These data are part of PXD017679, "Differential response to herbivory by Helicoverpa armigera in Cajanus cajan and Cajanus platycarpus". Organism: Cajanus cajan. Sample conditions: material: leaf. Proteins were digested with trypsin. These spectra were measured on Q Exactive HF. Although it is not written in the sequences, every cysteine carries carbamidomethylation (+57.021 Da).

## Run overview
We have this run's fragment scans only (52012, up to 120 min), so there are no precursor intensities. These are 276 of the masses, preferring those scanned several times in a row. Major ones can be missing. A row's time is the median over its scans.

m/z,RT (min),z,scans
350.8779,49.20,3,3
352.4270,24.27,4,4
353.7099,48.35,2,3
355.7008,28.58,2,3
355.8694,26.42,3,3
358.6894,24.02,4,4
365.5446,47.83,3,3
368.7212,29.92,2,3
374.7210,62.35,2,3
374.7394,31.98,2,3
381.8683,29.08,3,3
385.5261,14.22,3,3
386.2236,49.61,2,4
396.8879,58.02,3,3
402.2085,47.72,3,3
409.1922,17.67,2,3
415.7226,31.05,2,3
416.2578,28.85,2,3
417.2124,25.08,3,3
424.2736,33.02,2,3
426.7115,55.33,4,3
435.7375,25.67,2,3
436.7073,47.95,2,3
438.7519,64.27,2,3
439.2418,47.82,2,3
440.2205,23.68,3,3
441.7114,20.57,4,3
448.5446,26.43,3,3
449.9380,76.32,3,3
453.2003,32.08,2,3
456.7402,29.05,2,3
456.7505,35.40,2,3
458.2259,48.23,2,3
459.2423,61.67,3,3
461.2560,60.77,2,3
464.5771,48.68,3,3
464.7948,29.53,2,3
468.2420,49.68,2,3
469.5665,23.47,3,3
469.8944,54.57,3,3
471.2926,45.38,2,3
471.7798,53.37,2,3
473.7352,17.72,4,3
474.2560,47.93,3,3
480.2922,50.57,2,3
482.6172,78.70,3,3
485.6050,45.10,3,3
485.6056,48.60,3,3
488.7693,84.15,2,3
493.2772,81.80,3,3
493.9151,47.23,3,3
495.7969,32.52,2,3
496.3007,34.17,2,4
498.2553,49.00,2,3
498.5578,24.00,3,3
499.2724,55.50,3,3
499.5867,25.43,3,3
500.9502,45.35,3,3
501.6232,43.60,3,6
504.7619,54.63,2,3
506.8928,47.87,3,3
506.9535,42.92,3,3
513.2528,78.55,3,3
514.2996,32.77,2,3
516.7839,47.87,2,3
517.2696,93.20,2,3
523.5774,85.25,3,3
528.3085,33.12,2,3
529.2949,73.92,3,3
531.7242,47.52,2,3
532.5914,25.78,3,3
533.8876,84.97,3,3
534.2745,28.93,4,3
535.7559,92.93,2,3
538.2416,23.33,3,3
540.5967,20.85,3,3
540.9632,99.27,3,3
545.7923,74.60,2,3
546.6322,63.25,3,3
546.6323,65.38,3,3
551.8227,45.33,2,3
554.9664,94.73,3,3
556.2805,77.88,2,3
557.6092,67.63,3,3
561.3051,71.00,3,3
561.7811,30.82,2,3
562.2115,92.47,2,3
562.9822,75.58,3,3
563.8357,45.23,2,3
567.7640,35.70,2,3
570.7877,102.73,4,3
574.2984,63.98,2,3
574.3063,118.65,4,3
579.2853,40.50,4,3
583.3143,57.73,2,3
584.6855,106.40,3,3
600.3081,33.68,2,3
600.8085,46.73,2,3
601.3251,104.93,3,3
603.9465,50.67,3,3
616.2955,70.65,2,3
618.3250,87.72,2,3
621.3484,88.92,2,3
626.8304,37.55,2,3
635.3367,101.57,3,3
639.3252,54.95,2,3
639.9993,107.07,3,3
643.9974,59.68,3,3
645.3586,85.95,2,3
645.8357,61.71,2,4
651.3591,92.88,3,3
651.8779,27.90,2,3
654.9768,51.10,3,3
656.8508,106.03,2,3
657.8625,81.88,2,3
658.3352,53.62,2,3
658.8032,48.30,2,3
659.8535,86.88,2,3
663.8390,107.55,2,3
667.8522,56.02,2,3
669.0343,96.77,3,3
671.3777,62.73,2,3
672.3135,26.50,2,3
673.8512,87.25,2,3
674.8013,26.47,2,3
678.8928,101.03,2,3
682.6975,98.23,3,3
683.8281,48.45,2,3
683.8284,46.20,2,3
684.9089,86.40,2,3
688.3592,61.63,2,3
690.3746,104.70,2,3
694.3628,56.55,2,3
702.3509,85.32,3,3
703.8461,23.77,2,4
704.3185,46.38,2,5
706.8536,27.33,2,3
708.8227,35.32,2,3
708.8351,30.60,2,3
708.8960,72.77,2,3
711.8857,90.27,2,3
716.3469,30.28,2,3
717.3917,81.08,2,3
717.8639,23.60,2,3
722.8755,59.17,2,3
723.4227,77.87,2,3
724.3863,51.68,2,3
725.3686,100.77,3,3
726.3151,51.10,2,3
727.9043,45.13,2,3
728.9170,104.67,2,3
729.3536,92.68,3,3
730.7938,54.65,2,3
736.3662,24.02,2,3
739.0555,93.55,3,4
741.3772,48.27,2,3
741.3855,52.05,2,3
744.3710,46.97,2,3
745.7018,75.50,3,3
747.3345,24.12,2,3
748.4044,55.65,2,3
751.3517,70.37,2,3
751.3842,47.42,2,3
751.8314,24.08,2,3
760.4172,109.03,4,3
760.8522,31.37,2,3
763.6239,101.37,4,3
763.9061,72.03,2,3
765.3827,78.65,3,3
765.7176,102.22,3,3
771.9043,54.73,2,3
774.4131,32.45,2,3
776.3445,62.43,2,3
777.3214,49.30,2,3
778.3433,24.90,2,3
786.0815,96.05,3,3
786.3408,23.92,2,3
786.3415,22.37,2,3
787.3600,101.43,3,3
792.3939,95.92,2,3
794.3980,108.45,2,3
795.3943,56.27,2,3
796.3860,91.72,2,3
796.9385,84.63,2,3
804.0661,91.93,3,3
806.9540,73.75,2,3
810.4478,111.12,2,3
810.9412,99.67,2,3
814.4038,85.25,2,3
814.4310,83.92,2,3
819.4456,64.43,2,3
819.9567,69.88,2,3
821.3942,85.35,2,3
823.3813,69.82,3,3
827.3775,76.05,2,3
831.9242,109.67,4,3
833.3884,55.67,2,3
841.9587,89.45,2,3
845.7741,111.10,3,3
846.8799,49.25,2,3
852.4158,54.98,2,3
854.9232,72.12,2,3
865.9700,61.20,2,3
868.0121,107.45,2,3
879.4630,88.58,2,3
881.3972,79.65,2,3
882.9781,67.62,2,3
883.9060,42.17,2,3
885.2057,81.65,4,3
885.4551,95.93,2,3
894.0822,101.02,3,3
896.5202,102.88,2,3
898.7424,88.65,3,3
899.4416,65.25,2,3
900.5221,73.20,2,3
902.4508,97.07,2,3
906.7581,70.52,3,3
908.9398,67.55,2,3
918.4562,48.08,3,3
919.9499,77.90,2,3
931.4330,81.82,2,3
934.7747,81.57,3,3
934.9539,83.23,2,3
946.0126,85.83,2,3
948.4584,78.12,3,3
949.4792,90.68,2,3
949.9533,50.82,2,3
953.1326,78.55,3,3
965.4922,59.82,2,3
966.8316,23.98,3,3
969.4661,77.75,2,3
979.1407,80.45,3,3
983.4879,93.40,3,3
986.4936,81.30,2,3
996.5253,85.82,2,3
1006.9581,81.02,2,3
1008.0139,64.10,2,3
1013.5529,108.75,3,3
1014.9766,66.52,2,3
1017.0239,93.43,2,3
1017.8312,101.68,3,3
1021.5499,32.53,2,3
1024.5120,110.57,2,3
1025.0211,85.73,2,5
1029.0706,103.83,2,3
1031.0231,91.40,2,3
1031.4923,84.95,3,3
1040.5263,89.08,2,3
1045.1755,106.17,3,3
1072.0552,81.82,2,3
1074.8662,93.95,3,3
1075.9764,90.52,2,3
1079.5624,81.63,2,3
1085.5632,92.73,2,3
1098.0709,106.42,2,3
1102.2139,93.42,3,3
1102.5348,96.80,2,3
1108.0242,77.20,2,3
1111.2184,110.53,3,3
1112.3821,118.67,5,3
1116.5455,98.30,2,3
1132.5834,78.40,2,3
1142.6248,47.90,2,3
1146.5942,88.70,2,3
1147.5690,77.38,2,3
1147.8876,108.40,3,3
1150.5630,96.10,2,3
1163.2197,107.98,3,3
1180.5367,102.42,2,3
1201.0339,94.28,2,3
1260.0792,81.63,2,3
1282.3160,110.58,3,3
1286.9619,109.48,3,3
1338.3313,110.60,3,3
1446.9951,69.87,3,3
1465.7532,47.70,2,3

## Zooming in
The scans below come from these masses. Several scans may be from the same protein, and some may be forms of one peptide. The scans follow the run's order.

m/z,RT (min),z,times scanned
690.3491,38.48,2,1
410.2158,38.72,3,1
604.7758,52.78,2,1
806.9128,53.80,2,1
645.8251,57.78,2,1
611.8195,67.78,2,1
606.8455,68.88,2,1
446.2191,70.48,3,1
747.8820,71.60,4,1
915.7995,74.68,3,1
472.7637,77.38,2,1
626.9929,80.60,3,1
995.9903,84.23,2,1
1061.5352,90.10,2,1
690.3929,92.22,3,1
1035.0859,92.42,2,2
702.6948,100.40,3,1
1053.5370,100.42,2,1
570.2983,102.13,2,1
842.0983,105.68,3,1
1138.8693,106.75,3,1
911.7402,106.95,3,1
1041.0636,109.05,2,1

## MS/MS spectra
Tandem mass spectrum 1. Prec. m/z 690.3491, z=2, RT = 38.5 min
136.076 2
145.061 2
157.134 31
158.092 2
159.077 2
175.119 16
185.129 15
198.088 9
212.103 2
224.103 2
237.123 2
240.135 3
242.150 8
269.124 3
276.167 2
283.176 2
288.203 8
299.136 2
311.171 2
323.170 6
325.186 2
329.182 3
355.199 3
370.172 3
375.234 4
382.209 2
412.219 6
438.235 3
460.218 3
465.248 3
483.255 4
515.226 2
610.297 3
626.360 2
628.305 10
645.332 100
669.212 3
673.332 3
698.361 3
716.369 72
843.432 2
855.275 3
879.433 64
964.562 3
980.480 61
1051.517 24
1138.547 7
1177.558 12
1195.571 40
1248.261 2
Fragment ions: 175.119 = y1 +R; 276.167 = y2 +T; 645.332 = y6; 716.369 = y7 +A; 879.433 = y8 +Y; 980.480 = y9 +T; 1051.517 = y10 +A; 1138.547 = y11 +S; 1195.571 = y12 +G; 185.129 = b2 +AL; 242.150 = b3 +G; 329.182 = b4 +S; 158.092 = y1-NH3; 460.218 = y4-NH3; 628.305 = y6-NH3; 698.361 = y7-H2O; 1177.558 = y12-H2O; 311.171 = b4-H2O; 382.209 = b5-H2O; 483.255 = b6-H2O; 157.134 = a2; 145.061 = int GS; 159.077 = int SA; 240.135 = int APA; 370.172 = int PANS; 136.076 = imm Y
Interpretation: ALGSATYAPANSTR (0.99)
Source protein: HECT-type E3 ubiquitin transferase (KK1_004897, A0A151TZ12)

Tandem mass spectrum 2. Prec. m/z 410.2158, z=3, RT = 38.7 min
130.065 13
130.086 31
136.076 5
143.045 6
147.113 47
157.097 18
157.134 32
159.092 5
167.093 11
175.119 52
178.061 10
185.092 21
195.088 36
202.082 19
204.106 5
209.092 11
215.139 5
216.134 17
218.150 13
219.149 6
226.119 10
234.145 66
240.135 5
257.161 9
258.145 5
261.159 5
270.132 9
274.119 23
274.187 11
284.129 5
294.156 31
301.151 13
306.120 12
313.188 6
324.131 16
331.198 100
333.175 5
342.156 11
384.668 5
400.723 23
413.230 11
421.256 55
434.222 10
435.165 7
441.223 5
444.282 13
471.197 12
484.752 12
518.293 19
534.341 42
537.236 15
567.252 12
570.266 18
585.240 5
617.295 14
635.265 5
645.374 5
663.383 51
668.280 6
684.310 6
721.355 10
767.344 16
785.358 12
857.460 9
Fragment ions: 147.113 = y1 +K; 234.145 = y2 +S; 331.198 = y3 +P; 444.282 = y4 +L; 157.097 = b2 +VG; 294.156 = b3 +H; 441.223 = b4 +F; 570.266 = b5 +E; 684.310 = b6 +N; 785.358 = b7 +T; 130.086 = y1-NH3; 216.134 = y2-H2O; 313.188 = y3-H2O; 767.344 = b7-H2O; 384.668 = b7-NH3^2+; 413.230 = a4; 342.156 = int GHF; 471.197 = int GHFE
Interpretation: VGHFENTLPSK (0.99)
Source protein: phosphoserine phosphatase (KK1_032626, A0A151RTD9)
Likely also present: DKEGHELFVR, charge 3, m/z 410.55; its peaks: 175.119 = y1; 274.187 = y2; 421.256 = y3; 534.341 = y4; 567.252 = b5; 663.383 = y5; 857.460 = y7

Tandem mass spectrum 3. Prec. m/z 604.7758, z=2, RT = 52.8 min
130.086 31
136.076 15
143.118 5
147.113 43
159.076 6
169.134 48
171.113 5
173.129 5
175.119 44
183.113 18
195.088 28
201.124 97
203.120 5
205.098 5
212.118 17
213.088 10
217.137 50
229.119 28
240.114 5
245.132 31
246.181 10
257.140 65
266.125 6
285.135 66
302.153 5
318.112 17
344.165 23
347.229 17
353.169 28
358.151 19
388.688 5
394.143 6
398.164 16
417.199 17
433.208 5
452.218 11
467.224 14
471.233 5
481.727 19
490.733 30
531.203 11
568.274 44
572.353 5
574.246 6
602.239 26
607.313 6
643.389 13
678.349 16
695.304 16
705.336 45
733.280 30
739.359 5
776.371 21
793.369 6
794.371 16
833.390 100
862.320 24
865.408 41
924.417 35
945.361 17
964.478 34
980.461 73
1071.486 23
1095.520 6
Fragment ions: 147.113 = y1 +K; 246.181 = y2 +V; 607.313 = y5 +M[+15.9949]E[+14.0157]A; 678.349 = y6 +A; 793.369 = y7 +D; 924.417 = y8 +M; 1071.486 = y9 +F; 285.135 = b2 +HF; 531.203 = b4 +MD; 602.239 = b5 +A; 130.086 = y1-NH3; 398.164 = b3-H2O; 945.361 = b8-H2O; 257.140 = a2; 574.246 = a5; 318.112 = int MDA; 394.143 = int FMD
Interpretation: HFMDAM[+15.9949]E[+14.0157]AVK (0.85); alternatively other (0.15)
Source protein: Peptidase M16C associated domain-containing protein (KK1_033364, A0A151RRD0)

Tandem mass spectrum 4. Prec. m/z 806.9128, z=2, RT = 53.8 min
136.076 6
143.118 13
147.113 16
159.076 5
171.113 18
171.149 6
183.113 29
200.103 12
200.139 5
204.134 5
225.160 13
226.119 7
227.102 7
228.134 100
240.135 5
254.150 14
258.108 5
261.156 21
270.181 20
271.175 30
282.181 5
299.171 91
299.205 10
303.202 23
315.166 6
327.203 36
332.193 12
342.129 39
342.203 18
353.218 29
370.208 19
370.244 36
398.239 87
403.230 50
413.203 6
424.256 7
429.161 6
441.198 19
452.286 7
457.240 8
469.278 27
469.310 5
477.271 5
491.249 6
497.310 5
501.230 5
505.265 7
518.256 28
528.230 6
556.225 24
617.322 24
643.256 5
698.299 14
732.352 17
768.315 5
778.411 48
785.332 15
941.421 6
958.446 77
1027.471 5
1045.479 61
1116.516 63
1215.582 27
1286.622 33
Fragment ions: 147.113 = y1 +K; 261.156 = y2 +N; 332.193 = y3 +A; 403.230 = y4 +A; 518.256 = y5 +D; 617.322 = y6 +V; 732.352 = y7 +D; 958.446 = y9 +PE; 1045.479 = y10 +S; 1116.516 = y11 +A; 1215.582 = y12 +V; 1286.622 = y13 +A; 228.134 = b3 +GAV; 327.203 = b4 +V; 398.239 = b5 +A; 497.310 = b6 +V; 315.166 = y3-NH3; 501.230 = y5-NH3; 941.421 = y9-NH3; 1027.471 = y10-H2O; 200.139 = a3; 299.205 = a4; 370.244 = a5; 469.310 = a6; 143.118 = int AV-CO; 159.076 = int AS; 171.113 = int AV; 227.102 = int PE; 258.108 = int DAA; 270.181 = int AVV; 342.129 = int PED; 429.161 = int SPED; 441.198 = int PEDV; 556.225 = int PEDVD
Interpretation: GAVVAVASPEDVDAANK (0.99)
Source protein: Peptidase M16C associated domain-containing protein (KK1_033364, A0A151RRD0)

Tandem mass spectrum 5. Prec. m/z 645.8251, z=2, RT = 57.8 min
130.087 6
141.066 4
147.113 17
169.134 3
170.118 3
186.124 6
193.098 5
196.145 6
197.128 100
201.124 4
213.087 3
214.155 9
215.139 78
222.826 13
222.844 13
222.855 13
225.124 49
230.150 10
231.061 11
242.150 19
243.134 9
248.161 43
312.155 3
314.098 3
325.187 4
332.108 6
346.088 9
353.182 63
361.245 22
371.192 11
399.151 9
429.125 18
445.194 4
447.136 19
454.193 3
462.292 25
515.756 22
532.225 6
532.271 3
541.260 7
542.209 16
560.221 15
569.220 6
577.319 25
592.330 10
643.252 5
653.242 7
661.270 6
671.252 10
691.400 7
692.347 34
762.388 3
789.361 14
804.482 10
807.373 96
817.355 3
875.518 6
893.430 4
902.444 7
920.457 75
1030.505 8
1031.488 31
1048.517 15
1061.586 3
Fragment ions: 147.113 = y1 +K; 248.161 = y2 +T; 361.245 = y3 +L; 462.292 = y4 +T; 577.319 = y5 +D; 692.347 = y6 +D; 807.373 = y7 +D; 920.457 = y8 +I; 1048.517 = y9 +Q; 243.134 = b2 +EL; 371.192 = b3 +Q; 130.087 = y1-NH3; 230.150 = y2-H2O; 789.361 = y7-H2O; 902.444 = y8-H2O; 1030.505 = y9-H2O; 1031.488 = y9-NH3; 515.756 = y9-H2O^2+; 225.124 = b2-H2O; 353.182 = b3-H2O; 215.139 = a2; 214.155 = int LQ-CO; 231.061 = int DD; 242.150 = int LQ; 314.098 = int DDT-H2O; 332.108 = int DDT; 346.088 = int DDD; 445.194 = int DDTL; 447.136 = int DDDT
Interpretation: ELQIDDDTLTK (0.99)
Source protein: Peptidase M16C associated domain-containing protein (KK1_033364, A0A151RRD0)
Likely also present: ETADALVSTGLSK, charge 2, m/z 646.34; its peaks: 592.330 = y6; 691.400 = y7; 804.482 = y8; 875.518 = y9; 1061.586 = y11

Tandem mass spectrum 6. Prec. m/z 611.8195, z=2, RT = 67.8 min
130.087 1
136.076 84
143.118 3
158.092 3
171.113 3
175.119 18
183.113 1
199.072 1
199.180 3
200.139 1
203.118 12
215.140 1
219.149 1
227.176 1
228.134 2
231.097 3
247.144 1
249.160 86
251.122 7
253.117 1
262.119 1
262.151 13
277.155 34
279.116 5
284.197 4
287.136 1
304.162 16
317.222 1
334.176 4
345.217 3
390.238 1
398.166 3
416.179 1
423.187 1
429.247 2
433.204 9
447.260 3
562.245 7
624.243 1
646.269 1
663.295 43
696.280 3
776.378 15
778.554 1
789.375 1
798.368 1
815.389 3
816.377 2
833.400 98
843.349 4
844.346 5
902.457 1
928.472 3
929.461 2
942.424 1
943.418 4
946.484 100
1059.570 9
Fragment ions: 175.119 = y1 +R; 304.162 = y2 +E; 433.204 = y3 +E; 562.245 = y4 +E; 663.295 = y5 +T; 776.378 = y6 +I; 833.400 = y7 +G; 946.484 = y8 +L; 1059.570 = y9 +L; 277.155 = b2 +YL; 390.238 = b3 +L; 447.260 = b4 +G; 158.092 = y1-NH3; 287.136 = y2-NH3; 416.179 = y3-NH3; 646.269 = y5-NH3; 815.389 = y7-H2O; 816.377 = y7-NH3; 928.472 = y8-H2O; 929.461 = y8-NH3; 429.247 = b4-H2O; 249.160 = a2; 143.118 = int LG-CO; 171.113 = int LG; 199.180 = int LL-CO; 215.140 = int IT; 227.176 = int LL; 231.097 = int TE; 284.197 = int LLG; 136.076 = imm Y
Interpretation: YLLGITEEER (0.99)
Source protein: Peptidase M16C associated domain-containing protein (KK1_033364, A0A151RRD0)

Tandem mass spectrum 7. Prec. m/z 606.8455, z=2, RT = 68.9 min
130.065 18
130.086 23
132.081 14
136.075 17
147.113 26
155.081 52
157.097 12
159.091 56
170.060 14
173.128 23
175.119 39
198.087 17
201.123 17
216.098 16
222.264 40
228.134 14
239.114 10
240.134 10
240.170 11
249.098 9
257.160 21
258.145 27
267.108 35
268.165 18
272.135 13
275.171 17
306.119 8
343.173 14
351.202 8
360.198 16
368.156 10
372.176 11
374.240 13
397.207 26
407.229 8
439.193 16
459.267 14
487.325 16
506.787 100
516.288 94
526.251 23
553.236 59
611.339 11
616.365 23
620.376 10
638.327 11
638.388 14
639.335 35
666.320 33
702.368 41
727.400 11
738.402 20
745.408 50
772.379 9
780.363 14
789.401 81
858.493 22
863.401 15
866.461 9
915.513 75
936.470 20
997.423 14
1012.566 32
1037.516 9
Fragment ions: 147.113 = y1 +K; 275.171 = y2 +Q; 374.240 = y3 +V; 487.325 = y4 +L; 616.365 = y5 +E; 745.408 = y6 +E; 858.493 = y7 +I; 915.513 = y8 +G; 1012.566 = y9 +P; 506.787 = y9^2+; 201.123 = b2 +LS; 130.086 = y1-NH3; 257.160 = y2-H2O; 258.145 = y2-NH3; 727.400 = y6-H2O; 173.128 = a2; 268.165 = int PGI; 372.176 = int IEE; 397.207 = int PGIE; 526.251 = int PGIEE; 639.335 = int PGIEEL
Interpretation: LSPGIEELVQK (0.99)
Source protein: phosphoserine phosphatase (KK1_032626, A0A151RTD9)
Likely also present: HETANINTFSWGVANR, charge 3, m/z 606.29; its peaks: 175.119 = y1; 267.108 = b2; 360.198 = y3; 368.156 = b3; 439.193 = b4; 459.267 = y4; 516.288 = y5; 553.236 = b5; 666.320 = b6; 702.368 = y6; 780.363 = b7; 789.401 = y7; 936.470 = y8; 1037.516 = y9

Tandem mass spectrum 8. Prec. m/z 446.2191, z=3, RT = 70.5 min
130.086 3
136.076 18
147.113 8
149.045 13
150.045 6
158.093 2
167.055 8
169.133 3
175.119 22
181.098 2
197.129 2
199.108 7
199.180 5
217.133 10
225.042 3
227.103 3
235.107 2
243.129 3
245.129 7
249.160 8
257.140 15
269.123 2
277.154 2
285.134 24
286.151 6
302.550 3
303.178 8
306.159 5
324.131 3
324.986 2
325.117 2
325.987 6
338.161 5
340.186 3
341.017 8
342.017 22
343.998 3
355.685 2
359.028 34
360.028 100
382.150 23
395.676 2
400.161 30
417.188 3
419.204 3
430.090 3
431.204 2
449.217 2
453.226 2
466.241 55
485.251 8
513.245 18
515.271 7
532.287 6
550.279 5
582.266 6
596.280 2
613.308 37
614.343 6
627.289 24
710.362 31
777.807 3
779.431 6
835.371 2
Fragment ions: no ion series assigned
Interpretation: unidentified

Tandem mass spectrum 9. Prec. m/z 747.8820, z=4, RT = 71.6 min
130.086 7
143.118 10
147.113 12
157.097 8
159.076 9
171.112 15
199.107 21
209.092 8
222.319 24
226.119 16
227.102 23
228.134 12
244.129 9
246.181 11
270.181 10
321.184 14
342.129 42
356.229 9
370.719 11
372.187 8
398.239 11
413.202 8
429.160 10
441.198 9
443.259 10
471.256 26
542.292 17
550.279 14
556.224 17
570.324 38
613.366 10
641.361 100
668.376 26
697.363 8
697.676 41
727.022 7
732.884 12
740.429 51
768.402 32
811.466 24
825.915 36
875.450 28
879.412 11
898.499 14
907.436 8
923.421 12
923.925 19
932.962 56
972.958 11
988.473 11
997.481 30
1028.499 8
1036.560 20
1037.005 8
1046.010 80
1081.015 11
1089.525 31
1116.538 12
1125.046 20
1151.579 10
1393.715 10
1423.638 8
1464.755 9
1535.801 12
Fragment ions: 147.113 = y1 +K; 246.181 = y2 +V; 668.376 = y5 +FFQ; 1036.560 = y8 +RPD; 1151.579 = y9 +D; 1393.715 = y11 +NK; 697.363 = y11^2+; 1464.755 = y12 +A; 732.884 = y12^2+; 1535.801 = y13 +A; 768.402 = y13^2+; 825.915 = y14^2+ +D; 875.450 = y15^2+ +V; 932.962 = y16^2+ +D; 997.481 = y17^2+ +E; 1046.010 = y18^2+ +P; 697.676 = y18^3+; 1089.525 = y19^2+ +S; 1125.046 = y20^2+ +A; 244.129 = b2 +DK; 372.187 = b4 +GA; 471.256 = b5 +V; 570.324 = b6 +V; 641.361 = b7 +A; 321.184 = b7^2+; 740.429 = b8 +V; 370.719 = b8^2+; 811.466 = b9 +A; 898.499 = b10 +S; 130.086 = y1-NH3; 356.229 = y3-H2O; 988.473 = y17-H2O^2+; 1037.005 = y18-H2O^2+; 1081.015 = y19-NH3^2+; 1116.538 = y20-NH3^2+; 226.119 = b2-H2O; 227.102 = b2-NH3; 443.259 = a5; 613.366 = a7; 143.118 = int AV-CO; 159.076 = int AS; 171.112 = int AV; 228.134 = int QV; 270.181 = int AVV; 342.129 = int PED; 429.160 = int SPED; 441.198 = int PEDV; 556.224 = int PEDVD
Interpretation: DKGAVVAVASPEDVDAANKDRPDFFQVK (0.99)
Source protein: Peptidase M16C associated domain-containing protein (KK1_033364, A0A151RRD0)

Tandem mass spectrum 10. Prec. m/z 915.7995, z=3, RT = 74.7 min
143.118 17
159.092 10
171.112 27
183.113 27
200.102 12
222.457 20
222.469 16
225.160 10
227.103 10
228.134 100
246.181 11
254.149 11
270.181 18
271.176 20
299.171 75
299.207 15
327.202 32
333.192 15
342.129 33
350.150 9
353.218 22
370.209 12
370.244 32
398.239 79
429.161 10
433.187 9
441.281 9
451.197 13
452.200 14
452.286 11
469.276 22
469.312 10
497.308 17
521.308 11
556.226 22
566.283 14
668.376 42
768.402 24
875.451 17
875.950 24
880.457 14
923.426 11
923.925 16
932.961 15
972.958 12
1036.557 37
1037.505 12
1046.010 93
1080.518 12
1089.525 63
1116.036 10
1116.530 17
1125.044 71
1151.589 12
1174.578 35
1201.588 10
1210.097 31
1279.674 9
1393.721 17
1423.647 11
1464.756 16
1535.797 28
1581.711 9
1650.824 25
Compared with scan 9, the neutral mass is about 243.12 Da lighter. Shared peaks include that scan's y12, y13, y13^2+, y15^2+, y16^2+, y18^2+, y19^2+ and y20^2+. Moved by the same mass: that scan's b5 to 228.134 (b3 here), b6 to 327.202 (b4 here), b7 to 398.239 (b5 here), b8 to 497.308 (b6 here).
Fragment ions: 246.181 = y2 +VK; 521.308 = y4 +FQ; 668.376 = y5 +F; 880.457 = y7 +PD; 1036.557 = y8 +R; 1151.589 = y9 +D; 1279.674 = y10 +K; 1393.721 = y11 +N; 1464.756 = y12 +A; 1535.797 = y13 +A; 768.402 = y13^2+; 1650.824 = y14 +D; 875.451 = y15^2+ +V; 932.961 = y16^2+ +D; 1046.010 = y18^2+ +PE; 1089.525 = y19^2+ +S; 1125.044 = y20^2+ +A; 1174.578 = y21^2+ +V; 1210.097 = y22^2+ +A; 228.134 = b3 +GAV; 327.202 = b4 +V; 398.239 = b5 +A; 497.308 = b6 +V; 1037.505 = y18-NH3^2+; 1080.518 = y19-H2O^2+; 1116.036 = y20-H2O^2+; 1116.530 = y20-NH3^2+; 1201.588 = y22-NH3^2+; 299.207 = a4; 370.244 = a5; 469.312 = a6; 143.118 = int AV-CO; 171.112 = int AV; 227.103 = int PE; 270.181 = int AVV; 342.129 = int PED; 429.161 = int SPED; 556.226 = int PEDVD; 875.950 = y15^2+ iso1
Interpretation: GAVVAVASPEDVDAANKDRPDFFQVK (0.99)
Source protein: Peptidase M16C associated domain-containing protein (KK1_033364, A0A151RRD0)

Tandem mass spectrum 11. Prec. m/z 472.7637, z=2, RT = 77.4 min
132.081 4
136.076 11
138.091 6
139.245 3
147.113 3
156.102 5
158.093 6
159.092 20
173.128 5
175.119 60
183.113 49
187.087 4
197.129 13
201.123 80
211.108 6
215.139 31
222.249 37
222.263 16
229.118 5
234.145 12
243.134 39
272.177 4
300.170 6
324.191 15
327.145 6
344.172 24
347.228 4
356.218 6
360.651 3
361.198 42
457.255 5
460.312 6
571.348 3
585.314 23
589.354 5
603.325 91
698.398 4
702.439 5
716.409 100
Fragment ions: 175.119 = y1 +R; 361.198 = y2 +W; 603.325 = y4 +EL; 716.409 = y5 +L; 229.118 = b2 +EV; 158.093 = y1-NH3; 344.172 = y2-NH3; 457.255 = y3-NH3; 585.314 = y4-H2O; 698.398 = y5-H2O; 211.108 = b2-H2O; 324.191 = b3-H2O; 201.123 = a2; 215.139 = int LE-CO; 243.134 = int LE; 272.177 = int LW-CO; 300.170 = int LW; 356.218 = int LEL; 159.092 = imm W
Interpretation: EVLELWR (0.65); alternatively other (0.35)
Source protein: phosphoserine phosphatase (KK1_032626, A0A151RTD9), if the peptide is right

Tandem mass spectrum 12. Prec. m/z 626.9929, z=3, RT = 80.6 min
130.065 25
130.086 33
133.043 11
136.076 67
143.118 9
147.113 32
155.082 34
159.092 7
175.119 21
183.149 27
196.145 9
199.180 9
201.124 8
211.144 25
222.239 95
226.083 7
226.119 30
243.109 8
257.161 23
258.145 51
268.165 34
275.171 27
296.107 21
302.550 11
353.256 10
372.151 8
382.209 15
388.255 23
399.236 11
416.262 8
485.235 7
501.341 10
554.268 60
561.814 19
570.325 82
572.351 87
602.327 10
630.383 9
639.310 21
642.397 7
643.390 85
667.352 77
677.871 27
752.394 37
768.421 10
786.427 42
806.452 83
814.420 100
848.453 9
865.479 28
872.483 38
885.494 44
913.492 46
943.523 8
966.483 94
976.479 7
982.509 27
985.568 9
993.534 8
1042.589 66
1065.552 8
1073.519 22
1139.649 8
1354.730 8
Fragment ions: 175.119 = y1 +R; 416.262 = y3 +QL; 572.351 = y5 +GV; 643.390 = y6 +A; 806.452 = y7 +Y; 966.483 = y8 +C; 1065.552 = y9 +V; 554.268 = b6; 667.352 = b7 +L; 814.420 = b8 +F; 913.492 = b9 +V; 1073.519 = b10 +C; 399.236 = y3-NH3; 786.427 = a8; 885.494 = a9; 155.082 = int PG; 133.043 = imm C(cam); 136.076 = imm Y
Interpretation: RPGGADLFVCYAGVQLR (0.99)
Source protein: phosphoserine phosphatase (KK1_032626, A0A151RTD9)

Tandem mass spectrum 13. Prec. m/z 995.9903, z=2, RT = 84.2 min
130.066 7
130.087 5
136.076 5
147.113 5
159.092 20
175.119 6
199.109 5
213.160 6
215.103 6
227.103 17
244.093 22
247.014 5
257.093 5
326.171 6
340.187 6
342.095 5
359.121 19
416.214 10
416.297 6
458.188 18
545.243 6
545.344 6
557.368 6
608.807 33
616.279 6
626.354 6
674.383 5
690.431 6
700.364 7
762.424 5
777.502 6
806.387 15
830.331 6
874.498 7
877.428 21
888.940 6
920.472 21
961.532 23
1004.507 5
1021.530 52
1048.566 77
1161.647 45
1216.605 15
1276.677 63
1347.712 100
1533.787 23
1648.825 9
Fragment ions: 147.113 = y1 +K; 416.297 = y3 +IR; 545.344 = y4 +E; 674.383 = y5 +E; 874.498 = y7 +SL; 961.532 = y8 +S; 1048.566 = y9 +S; 1161.647 = y10 +I; 1276.677 = y11 +D; 1347.712 = y12 +A; 1533.787 = y13 +W; 1648.825 = y14 +D; 888.940 = y15^2+ +Q; 215.103 = b2 +VD; 458.188 = b4 +QD; 830.331 = b7 +WAD; 130.087 = y1-NH3; 244.093 = int DQ; 359.121 = int DQD; 159.092 = imm W
Interpretation: VDQDWADISSSLEEIRK (0.99)
Source protein: Peptidase M16C associated domain-containing protein (KK1_033364, A0A151RRD0)

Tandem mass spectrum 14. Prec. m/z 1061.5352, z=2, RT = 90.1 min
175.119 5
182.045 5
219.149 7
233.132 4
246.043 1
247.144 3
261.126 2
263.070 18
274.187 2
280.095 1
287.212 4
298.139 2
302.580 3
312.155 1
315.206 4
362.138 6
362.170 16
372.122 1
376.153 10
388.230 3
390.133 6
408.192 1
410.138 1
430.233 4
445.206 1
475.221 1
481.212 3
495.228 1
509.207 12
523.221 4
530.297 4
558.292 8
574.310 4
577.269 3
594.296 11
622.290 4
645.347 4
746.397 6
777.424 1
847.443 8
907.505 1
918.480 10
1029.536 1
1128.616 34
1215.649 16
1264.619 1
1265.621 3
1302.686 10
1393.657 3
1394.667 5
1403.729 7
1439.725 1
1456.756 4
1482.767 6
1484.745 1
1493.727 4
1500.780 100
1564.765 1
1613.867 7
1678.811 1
Fragment ions: 175.119 = y1 +R; 274.187 = y2 +V; 388.230 = y3 +N; 574.310 = y4 +W; 645.347 = y5 +A; 746.397 = y6 +T; 847.443 = y7 +T; 918.480 = y8 +A; 1128.616 = y10 +PI; 1215.649 = y11 +S; 1302.686 = y12 +S; 1403.729 = y13 +T; 1500.780 = y14 +P; 1613.867 = y15 +L; 247.144 = b2 +FV; 362.170 = b3 +D; 509.207 = b4 +M[+15.9949]; 622.290 = b5 +L; 1482.767 = y14-H2O; 445.206 = b4-CH4SO; 558.292 = b5-CH4SO; 219.149 = a2; 481.212 = a4; 594.296 = a5; 1029.536 = parent-CH4SO^2+; 233.132 = int M[+15.9949]L-CO; 261.126 = int M[+15.9949]L; 263.070 = int DM[+15.9949]; 362.138 = int VDM[+15.9949]; 376.153 = int DM[+15.9949]L; 475.221 = int VDM[+15.9949]L
Interpretation: FVDM[+15.9949]LPTSSPIATTAWNVR (0.99)
Source protein: Peptidase M16C associated domain-containing protein (KK1_033364, A0A151RRD0)

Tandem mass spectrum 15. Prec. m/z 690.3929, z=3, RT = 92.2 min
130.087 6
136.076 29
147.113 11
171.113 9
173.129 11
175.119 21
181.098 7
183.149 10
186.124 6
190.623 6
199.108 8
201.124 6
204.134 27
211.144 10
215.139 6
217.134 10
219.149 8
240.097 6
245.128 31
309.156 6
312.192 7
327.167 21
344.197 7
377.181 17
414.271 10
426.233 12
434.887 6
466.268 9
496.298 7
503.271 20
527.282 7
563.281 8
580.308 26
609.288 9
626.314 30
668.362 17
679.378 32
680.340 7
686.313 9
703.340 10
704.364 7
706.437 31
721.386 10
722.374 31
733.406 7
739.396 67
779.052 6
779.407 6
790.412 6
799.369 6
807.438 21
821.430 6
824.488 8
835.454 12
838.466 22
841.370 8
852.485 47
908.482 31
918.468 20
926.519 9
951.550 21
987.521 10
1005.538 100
Fragment ions: 147.113 = y1 +K; 204.134 = y2 +G; 466.268 = y4 +YV; 580.308 = y5 +N; 679.378 = y6 +V; 807.438 = y7 +Q; 908.482 = y8 +T; 1005.538 = y9 +P; 503.271 = y9^2+; 211.144 = b2 +LP; 668.362 = b6; 739.396 = b7 +A; 852.485 = b8 +I; 951.550 = b9 +V; 130.087 = y1-NH3; 186.124 = y2-H2O; 563.281 = y5-NH3; 790.412 = y7-NH3; 987.521 = y9-H2O; 721.386 = b7-H2O; 722.374 = b7-NH3; 835.454 = b8-NH3; 183.149 = a2; 824.488 = a8; 171.113 = int PT-CO; 181.098 = int PT-H2O; 199.108 = int PT; 215.139 = int LT; 309.156 = int PTQ-H2O; 312.192 = int PLT; 327.167 = int PTQ; 377.181 = int VNY; 426.233 = int PLTN; 626.314 = int PLTNEA; 703.340 = int PTQVNY; 136.076 = imm Y
Interpretation: LPLTNEAIVIPTQVNYVGK (0.99)
Source protein: Peptidase M16C associated domain-containing protein (KK1_033364, A0A151RRD0)

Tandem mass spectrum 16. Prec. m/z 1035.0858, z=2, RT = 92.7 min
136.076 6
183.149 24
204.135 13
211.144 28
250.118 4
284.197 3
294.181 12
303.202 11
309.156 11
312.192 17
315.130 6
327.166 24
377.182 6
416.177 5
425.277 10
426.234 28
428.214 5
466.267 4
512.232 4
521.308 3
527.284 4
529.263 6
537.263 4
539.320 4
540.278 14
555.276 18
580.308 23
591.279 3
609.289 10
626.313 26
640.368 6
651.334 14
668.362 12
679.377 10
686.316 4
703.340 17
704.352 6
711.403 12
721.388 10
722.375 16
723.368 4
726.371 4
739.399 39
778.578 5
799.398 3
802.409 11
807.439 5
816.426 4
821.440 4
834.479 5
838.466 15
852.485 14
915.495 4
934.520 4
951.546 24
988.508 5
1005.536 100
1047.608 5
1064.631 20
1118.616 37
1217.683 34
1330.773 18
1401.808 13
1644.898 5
Same neutral mass as scan 15, at another charge and at about the same time. Shared peaks include that scan's b8, b9, y2, y4, y5, y6, y7 and y9.
Fragment ions: 204.135 = y2 +GK; 303.202 = y3 +V; 466.267 = y4 +Y; 580.308 = y5 +N; 679.377 = y6 +V; 807.439 = y7 +Q; 1005.536 = y9 +PT; 1118.616 = y10 +I; 1217.683 = y11 +V; 1330.773 = y12 +I; 1401.808 = y13 +A; 1644.898 = y15 +NE; 211.144 = b2 +LP; 425.277 = b4 +LT; 539.320 = b5 +N; 668.362 = b6 +E; 739.399 = b7 +A; 852.485 = b8 +I; 951.546 = b9 +V; 1064.631 = b10 +I; 988.508 = y9-NH3; 521.308 = b5-H2O; 651.334 = b6-NH3; 721.388 = b7-H2O; 722.375 = b7-NH3; 834.479 = b8-H2O; 934.520 = b9-NH3; 1047.608 = b10-NH3; 183.149 = a2; 640.368 = a6; 711.403 = a7; 284.197 = int AIV; 294.181 = int PLT-H2O; 309.156 = int PTQ-H2O; 312.192 = int PLT; 315.130 = int NEA; 327.166 = int PTQ; 377.182 = int VNY; 416.177 = int TNEA; 426.234 = int PLTN; 428.214 = int NEAI; 540.278 = int PTQVN; 555.276 = int PLTNE; 626.313 = int PLTNEA; 703.340 = int PTQVNY; 136.076 = imm Y
Interpretation: LPLTNEAIVIPTQVNYVGK (0.90); alternatively LPTLNEAIVIPTQVNYVGK (0.05)
Source protein: Peptidase M16C associated domain-containing protein (KK1_033364, A0A151RRD0)

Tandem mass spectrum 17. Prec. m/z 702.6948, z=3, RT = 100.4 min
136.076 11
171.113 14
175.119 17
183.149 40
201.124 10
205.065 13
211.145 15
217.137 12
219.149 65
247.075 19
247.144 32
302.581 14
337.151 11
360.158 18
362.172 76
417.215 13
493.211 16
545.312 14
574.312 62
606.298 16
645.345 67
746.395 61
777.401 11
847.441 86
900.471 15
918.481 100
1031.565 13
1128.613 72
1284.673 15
Compared with scan 14, this peptide measures about 15.99 Da lighter. The peaks in common include scan 14's b3, y1, y4, y5, y6, y7, y8 and y10. Moved by the same mass: that scan's b4 to 493.211, b5 to 606.298.
Fragment ions: 175.119 = y1 +R; 574.312 = y4 +WNV; 645.345 = y5 +A; 746.395 = y6 +T; 847.441 = y7 +T; 918.481 = y8 +A; 1031.565 = y9 +I; 1128.613 = y10 +P; 247.144 = b2 +FV; 362.172 = b3 +D; 493.211 = b4 +M; 606.298 = b5 +L; 900.471 = y8-H2O; 1284.673 = y12-H2O; 219.149 = a2; 183.149 = int LP-CO; 211.145 = int LP; 247.075 = int DM; 360.158 = int DML
Interpretation: FVDMLPTSSPIATTAWNVR (0.99)
Source protein: Peptidase M16C associated domain-containing protein (KK1_033364, A0A151RRD0)

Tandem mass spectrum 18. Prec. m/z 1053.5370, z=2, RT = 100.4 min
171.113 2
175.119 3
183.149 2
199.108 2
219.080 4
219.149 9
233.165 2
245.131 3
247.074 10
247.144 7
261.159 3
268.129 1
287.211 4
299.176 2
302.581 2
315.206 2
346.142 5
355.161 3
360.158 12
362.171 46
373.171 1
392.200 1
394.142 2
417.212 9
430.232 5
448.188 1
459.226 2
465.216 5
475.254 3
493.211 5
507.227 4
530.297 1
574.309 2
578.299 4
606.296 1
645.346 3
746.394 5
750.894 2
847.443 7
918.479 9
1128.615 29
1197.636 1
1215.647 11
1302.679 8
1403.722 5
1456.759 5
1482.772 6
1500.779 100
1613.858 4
Same neutral mass as scan 17, at another charge and at about the same time. Shared peaks include scan 17's b5, y1, y4, y5, y6, y7, y8 and y10.
Fragment ions: 175.119 = y1 +R; 574.309 = y4 +WNV; 645.346 = y5 +A; 746.394 = y6 +T; 847.443 = y7 +T; 918.479 = y8 +A; 1128.615 = y10 +PI; 1215.647 = y11 +S; 1302.679 = y12 +S; 1403.722 = y13 +T; 1500.779 = y14 +P; 750.894 = y14^2+; 1613.858 = y15 +L; 247.144 = b2 +FV; 362.171 = b3 +D; 493.211 = b4 +M; 606.296 = b5 +L; 1197.636 = y11-H2O; 1482.772 = y14-H2O; 219.149 = a2; 465.216 = a4; 578.299 = a5; 171.113 = int PT-CO; 199.108 = int PT; 219.080 = int DM-CO; 245.131 = int ML; 247.074 = int DM; 346.142 = int VDM; 360.158 = int DML; 373.171 = int PTSS; 459.226 = int VDML
Interpretation: FVDMLPTSSPIATTAWNVR (0.99)
Source protein: Peptidase M16C associated domain-containing protein (KK1_033364, A0A151RRD0)

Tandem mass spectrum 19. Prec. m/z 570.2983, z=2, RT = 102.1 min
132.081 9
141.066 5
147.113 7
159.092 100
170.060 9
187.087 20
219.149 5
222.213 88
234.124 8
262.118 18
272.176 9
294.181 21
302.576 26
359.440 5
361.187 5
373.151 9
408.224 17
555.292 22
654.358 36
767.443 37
Fragment ions: 147.113 = y1 +K; 294.181 = y2 +F; 408.224 = y3 +N; 555.292 = y4 +F; 654.358 = y5 +V; 767.443 = y6 +L; 373.151 = b3 +ADW; 234.124 = int FN-CO; 262.118 = int FN; 361.187 = int VFN; 159.092 = imm W
Interpretation: ADWLVFNFK (0.99)
Source protein: phosphoserine phosphatase (KK1_032626, A0A151RTD9)

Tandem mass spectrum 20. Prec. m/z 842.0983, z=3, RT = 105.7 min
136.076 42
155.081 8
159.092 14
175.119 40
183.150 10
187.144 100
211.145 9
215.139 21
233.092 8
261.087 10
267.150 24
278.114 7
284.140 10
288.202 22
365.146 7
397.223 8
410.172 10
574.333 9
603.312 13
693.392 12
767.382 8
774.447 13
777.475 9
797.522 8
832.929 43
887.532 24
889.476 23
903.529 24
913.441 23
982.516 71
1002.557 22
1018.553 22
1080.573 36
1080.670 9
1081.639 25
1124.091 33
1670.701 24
Fragment ions: no ion series assigned
Interpretation: unidentified

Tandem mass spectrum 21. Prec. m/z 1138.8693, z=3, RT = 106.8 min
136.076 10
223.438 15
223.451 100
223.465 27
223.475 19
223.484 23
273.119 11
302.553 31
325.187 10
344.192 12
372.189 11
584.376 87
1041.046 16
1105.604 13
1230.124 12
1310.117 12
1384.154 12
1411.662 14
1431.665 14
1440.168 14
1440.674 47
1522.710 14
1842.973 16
Fragment ions: 584.376 = y5; 1105.604 = y9; 1842.973 = y16; 1041.046 = y18^2+ +TH; 1411.662 = y24^2+; 1440.168 = y25^2+ +G; 372.189 = b5; 1431.665 = y25-NH3^2+; 344.192 = a5; 273.119 = int SGGA; 325.187 = int PNL; 136.076 = imm Y; 1440.674 = y25^2+ iso1
Interpretation: VSGGAYGGFCDFDTHSGVFSFLSYRDPNLLK selected as M+1 (0.60); alternatively other (0.40)
Source protein: Peptidase M16C associated domain-containing protein (KK1_033364, A0A151RRD0), if the peptide is right

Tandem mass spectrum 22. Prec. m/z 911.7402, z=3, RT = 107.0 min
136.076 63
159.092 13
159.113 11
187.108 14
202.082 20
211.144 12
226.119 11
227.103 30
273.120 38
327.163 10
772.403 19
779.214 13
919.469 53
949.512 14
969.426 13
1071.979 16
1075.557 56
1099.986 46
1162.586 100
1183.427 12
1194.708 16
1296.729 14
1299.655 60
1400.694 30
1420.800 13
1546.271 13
Fragment ions: 772.403 = y6; 919.469 = y7 +F; 1075.557 = y9 +GV; 1162.586 = y10 +S; 1299.655 = y11 +H; 1400.694 = y12 +T; 969.426 = y16^2+; 1099.986 = y19^2+ +GGF; 187.108 = b2 +VS; 226.119 = b3-H2O; 159.113 = a2; 202.082 = int SGG; 273.120 = int SGGA; 136.076 = imm Y
Interpretation: VSGGAYGGFCDFDTHSGVFSFLSYR (0.90)
Source protein: Peptidase M16C associated domain-containing protein (KK1_033364, A0A151RRD0)

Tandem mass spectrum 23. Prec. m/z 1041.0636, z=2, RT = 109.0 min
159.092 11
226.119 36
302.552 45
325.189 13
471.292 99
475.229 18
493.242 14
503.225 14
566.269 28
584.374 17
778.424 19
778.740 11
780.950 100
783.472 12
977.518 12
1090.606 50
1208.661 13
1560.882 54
Fragment ions: 471.292 = y4; 584.374 = y5 +L; 783.472 = y7 +AQ; 1560.882 = y14; 780.950 = y14^2+; 503.225 = b6-H2O; 226.119 = int PQ; 325.189 = int PQV; 566.269 = int PPWNA; 159.092 = imm W
Interpretation: GSGVGYPPWNALVAQLPQVK (0.60); alternatively other (0.40)
Source protein: Protein LOW PSII ACCUMULATION 1, chloroplastic (KK1_035727, A0A151RJV6), if the peptide is right

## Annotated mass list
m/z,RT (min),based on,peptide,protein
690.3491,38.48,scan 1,ALGSATYAPANSTR,HECT-type E3 ubiquitin transferase (A0A151TZ12)
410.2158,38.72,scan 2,VGHFENTLPSK,phosphoserine phosphatase (A0A151RTD9)
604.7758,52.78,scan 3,HFMDAM[+15.9949]E[+14.0157]AVK,Peptidase M16C associated domain-containing protein (A0A151RRD0)
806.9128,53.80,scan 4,GAVVAVASPEDVDAANK,Peptidase M16C associated domain-containing protein (A0A151RRD0)
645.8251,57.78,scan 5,ELQIDDDTLTK,Peptidase M16C associated domain-containing protein (A0A151RRD0)
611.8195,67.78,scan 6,YLLGITEEER,Peptidase M16C associated domain-containing protein (A0A151RRD0)
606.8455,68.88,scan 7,LSPGIEELVQK,phosphoserine phosphatase (A0A151RTD9)
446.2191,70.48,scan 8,unknown,-
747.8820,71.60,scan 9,DKGAVVAVASPEDVDAANKDRPDFFQVK,Peptidase M16C associated domain-containing protein (A0A151RRD0)
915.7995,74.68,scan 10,GAVVAVASPEDVDAANKDRPDFFQVK,Peptidase M16C associated domain-containing protein (A0A151RRD0)
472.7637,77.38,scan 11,EVLELWR (uncertain),"phosphoserine phosphatase (A0A151RTD9), if the peptide is right"
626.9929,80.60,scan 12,RPGGADLFVCYAGVQLR,phosphoserine phosphatase (A0A151RTD9)
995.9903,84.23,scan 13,VDQDWADISSSLEEIRK,Peptidase M16C associated domain-containing protein (A0A151RRD0)
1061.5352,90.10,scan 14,FVDM[+15.9949]LPTSSPIATTAWNVR,Peptidase M16C associated domain-containing protein (A0A151RRD0)
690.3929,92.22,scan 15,LPLTNEAIVIPTQVNYVGK,Peptidase M16C associated domain-containing protein (A0A151RRD0)
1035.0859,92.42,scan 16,LPLTNEAIVIPTQVNYVGK,Peptidase M16C associated domain-containing protein (A0A151RRD0)
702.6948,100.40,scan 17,FVDMLPTSSPIATTAWNVR,Peptidase M16C associated domain-containing protein (A0A151RRD0)
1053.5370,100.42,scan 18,FVDMLPTSSPIATTAWNVR,Peptidase M16C associated domain-containing protein (A0A151RRD0)
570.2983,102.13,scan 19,ADWLVFNFK,phosphoserine phosphatase (A0A151RTD9)
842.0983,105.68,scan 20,unknown,-
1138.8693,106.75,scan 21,VSGGAYGGFCDFDTHSGVFSFLSYRDPNLLK selected as M+1 (uncertain),"Peptidase M16C associated domain-containing protein (A0A151RRD0), if the peptide is right"
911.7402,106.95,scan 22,VSGGAYGGFCDFDTHSGVFSFLSYR,Peptidase M16C associated domain-containing protein (A0A151RRD0)
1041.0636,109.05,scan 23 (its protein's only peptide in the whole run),GSGVGYPPWNALVAQLPQVK (uncertain),"Protein LOW PSII ACCUMULATION 1, chloroplastic (A0A151RJV6), if the peptide is right (rests on one peptide)"

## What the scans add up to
- Scans 2, 7, 12 and 19: 4 peptides of phosphoserine phosphatase (KK1_032626, A0A151RTD9). These scans cover residues 66-76, 158-168, 259-275 and 282-290 of its 297 residues. Scan 11 may belong here too.
- Scans 3, 4, 5, 6, 9, 10, 13, 14, 15, 16, 17, 18 and 22: 10 peptides of Peptidase M16C associated domain-containing protein (KK1_033364, A0A151RRD0). These scans cover residues 830-846, 875-912, 945-969, 989-999, 1025-1034 and 1051-1088 of its 1091 residues. Scan 21 may belong here too.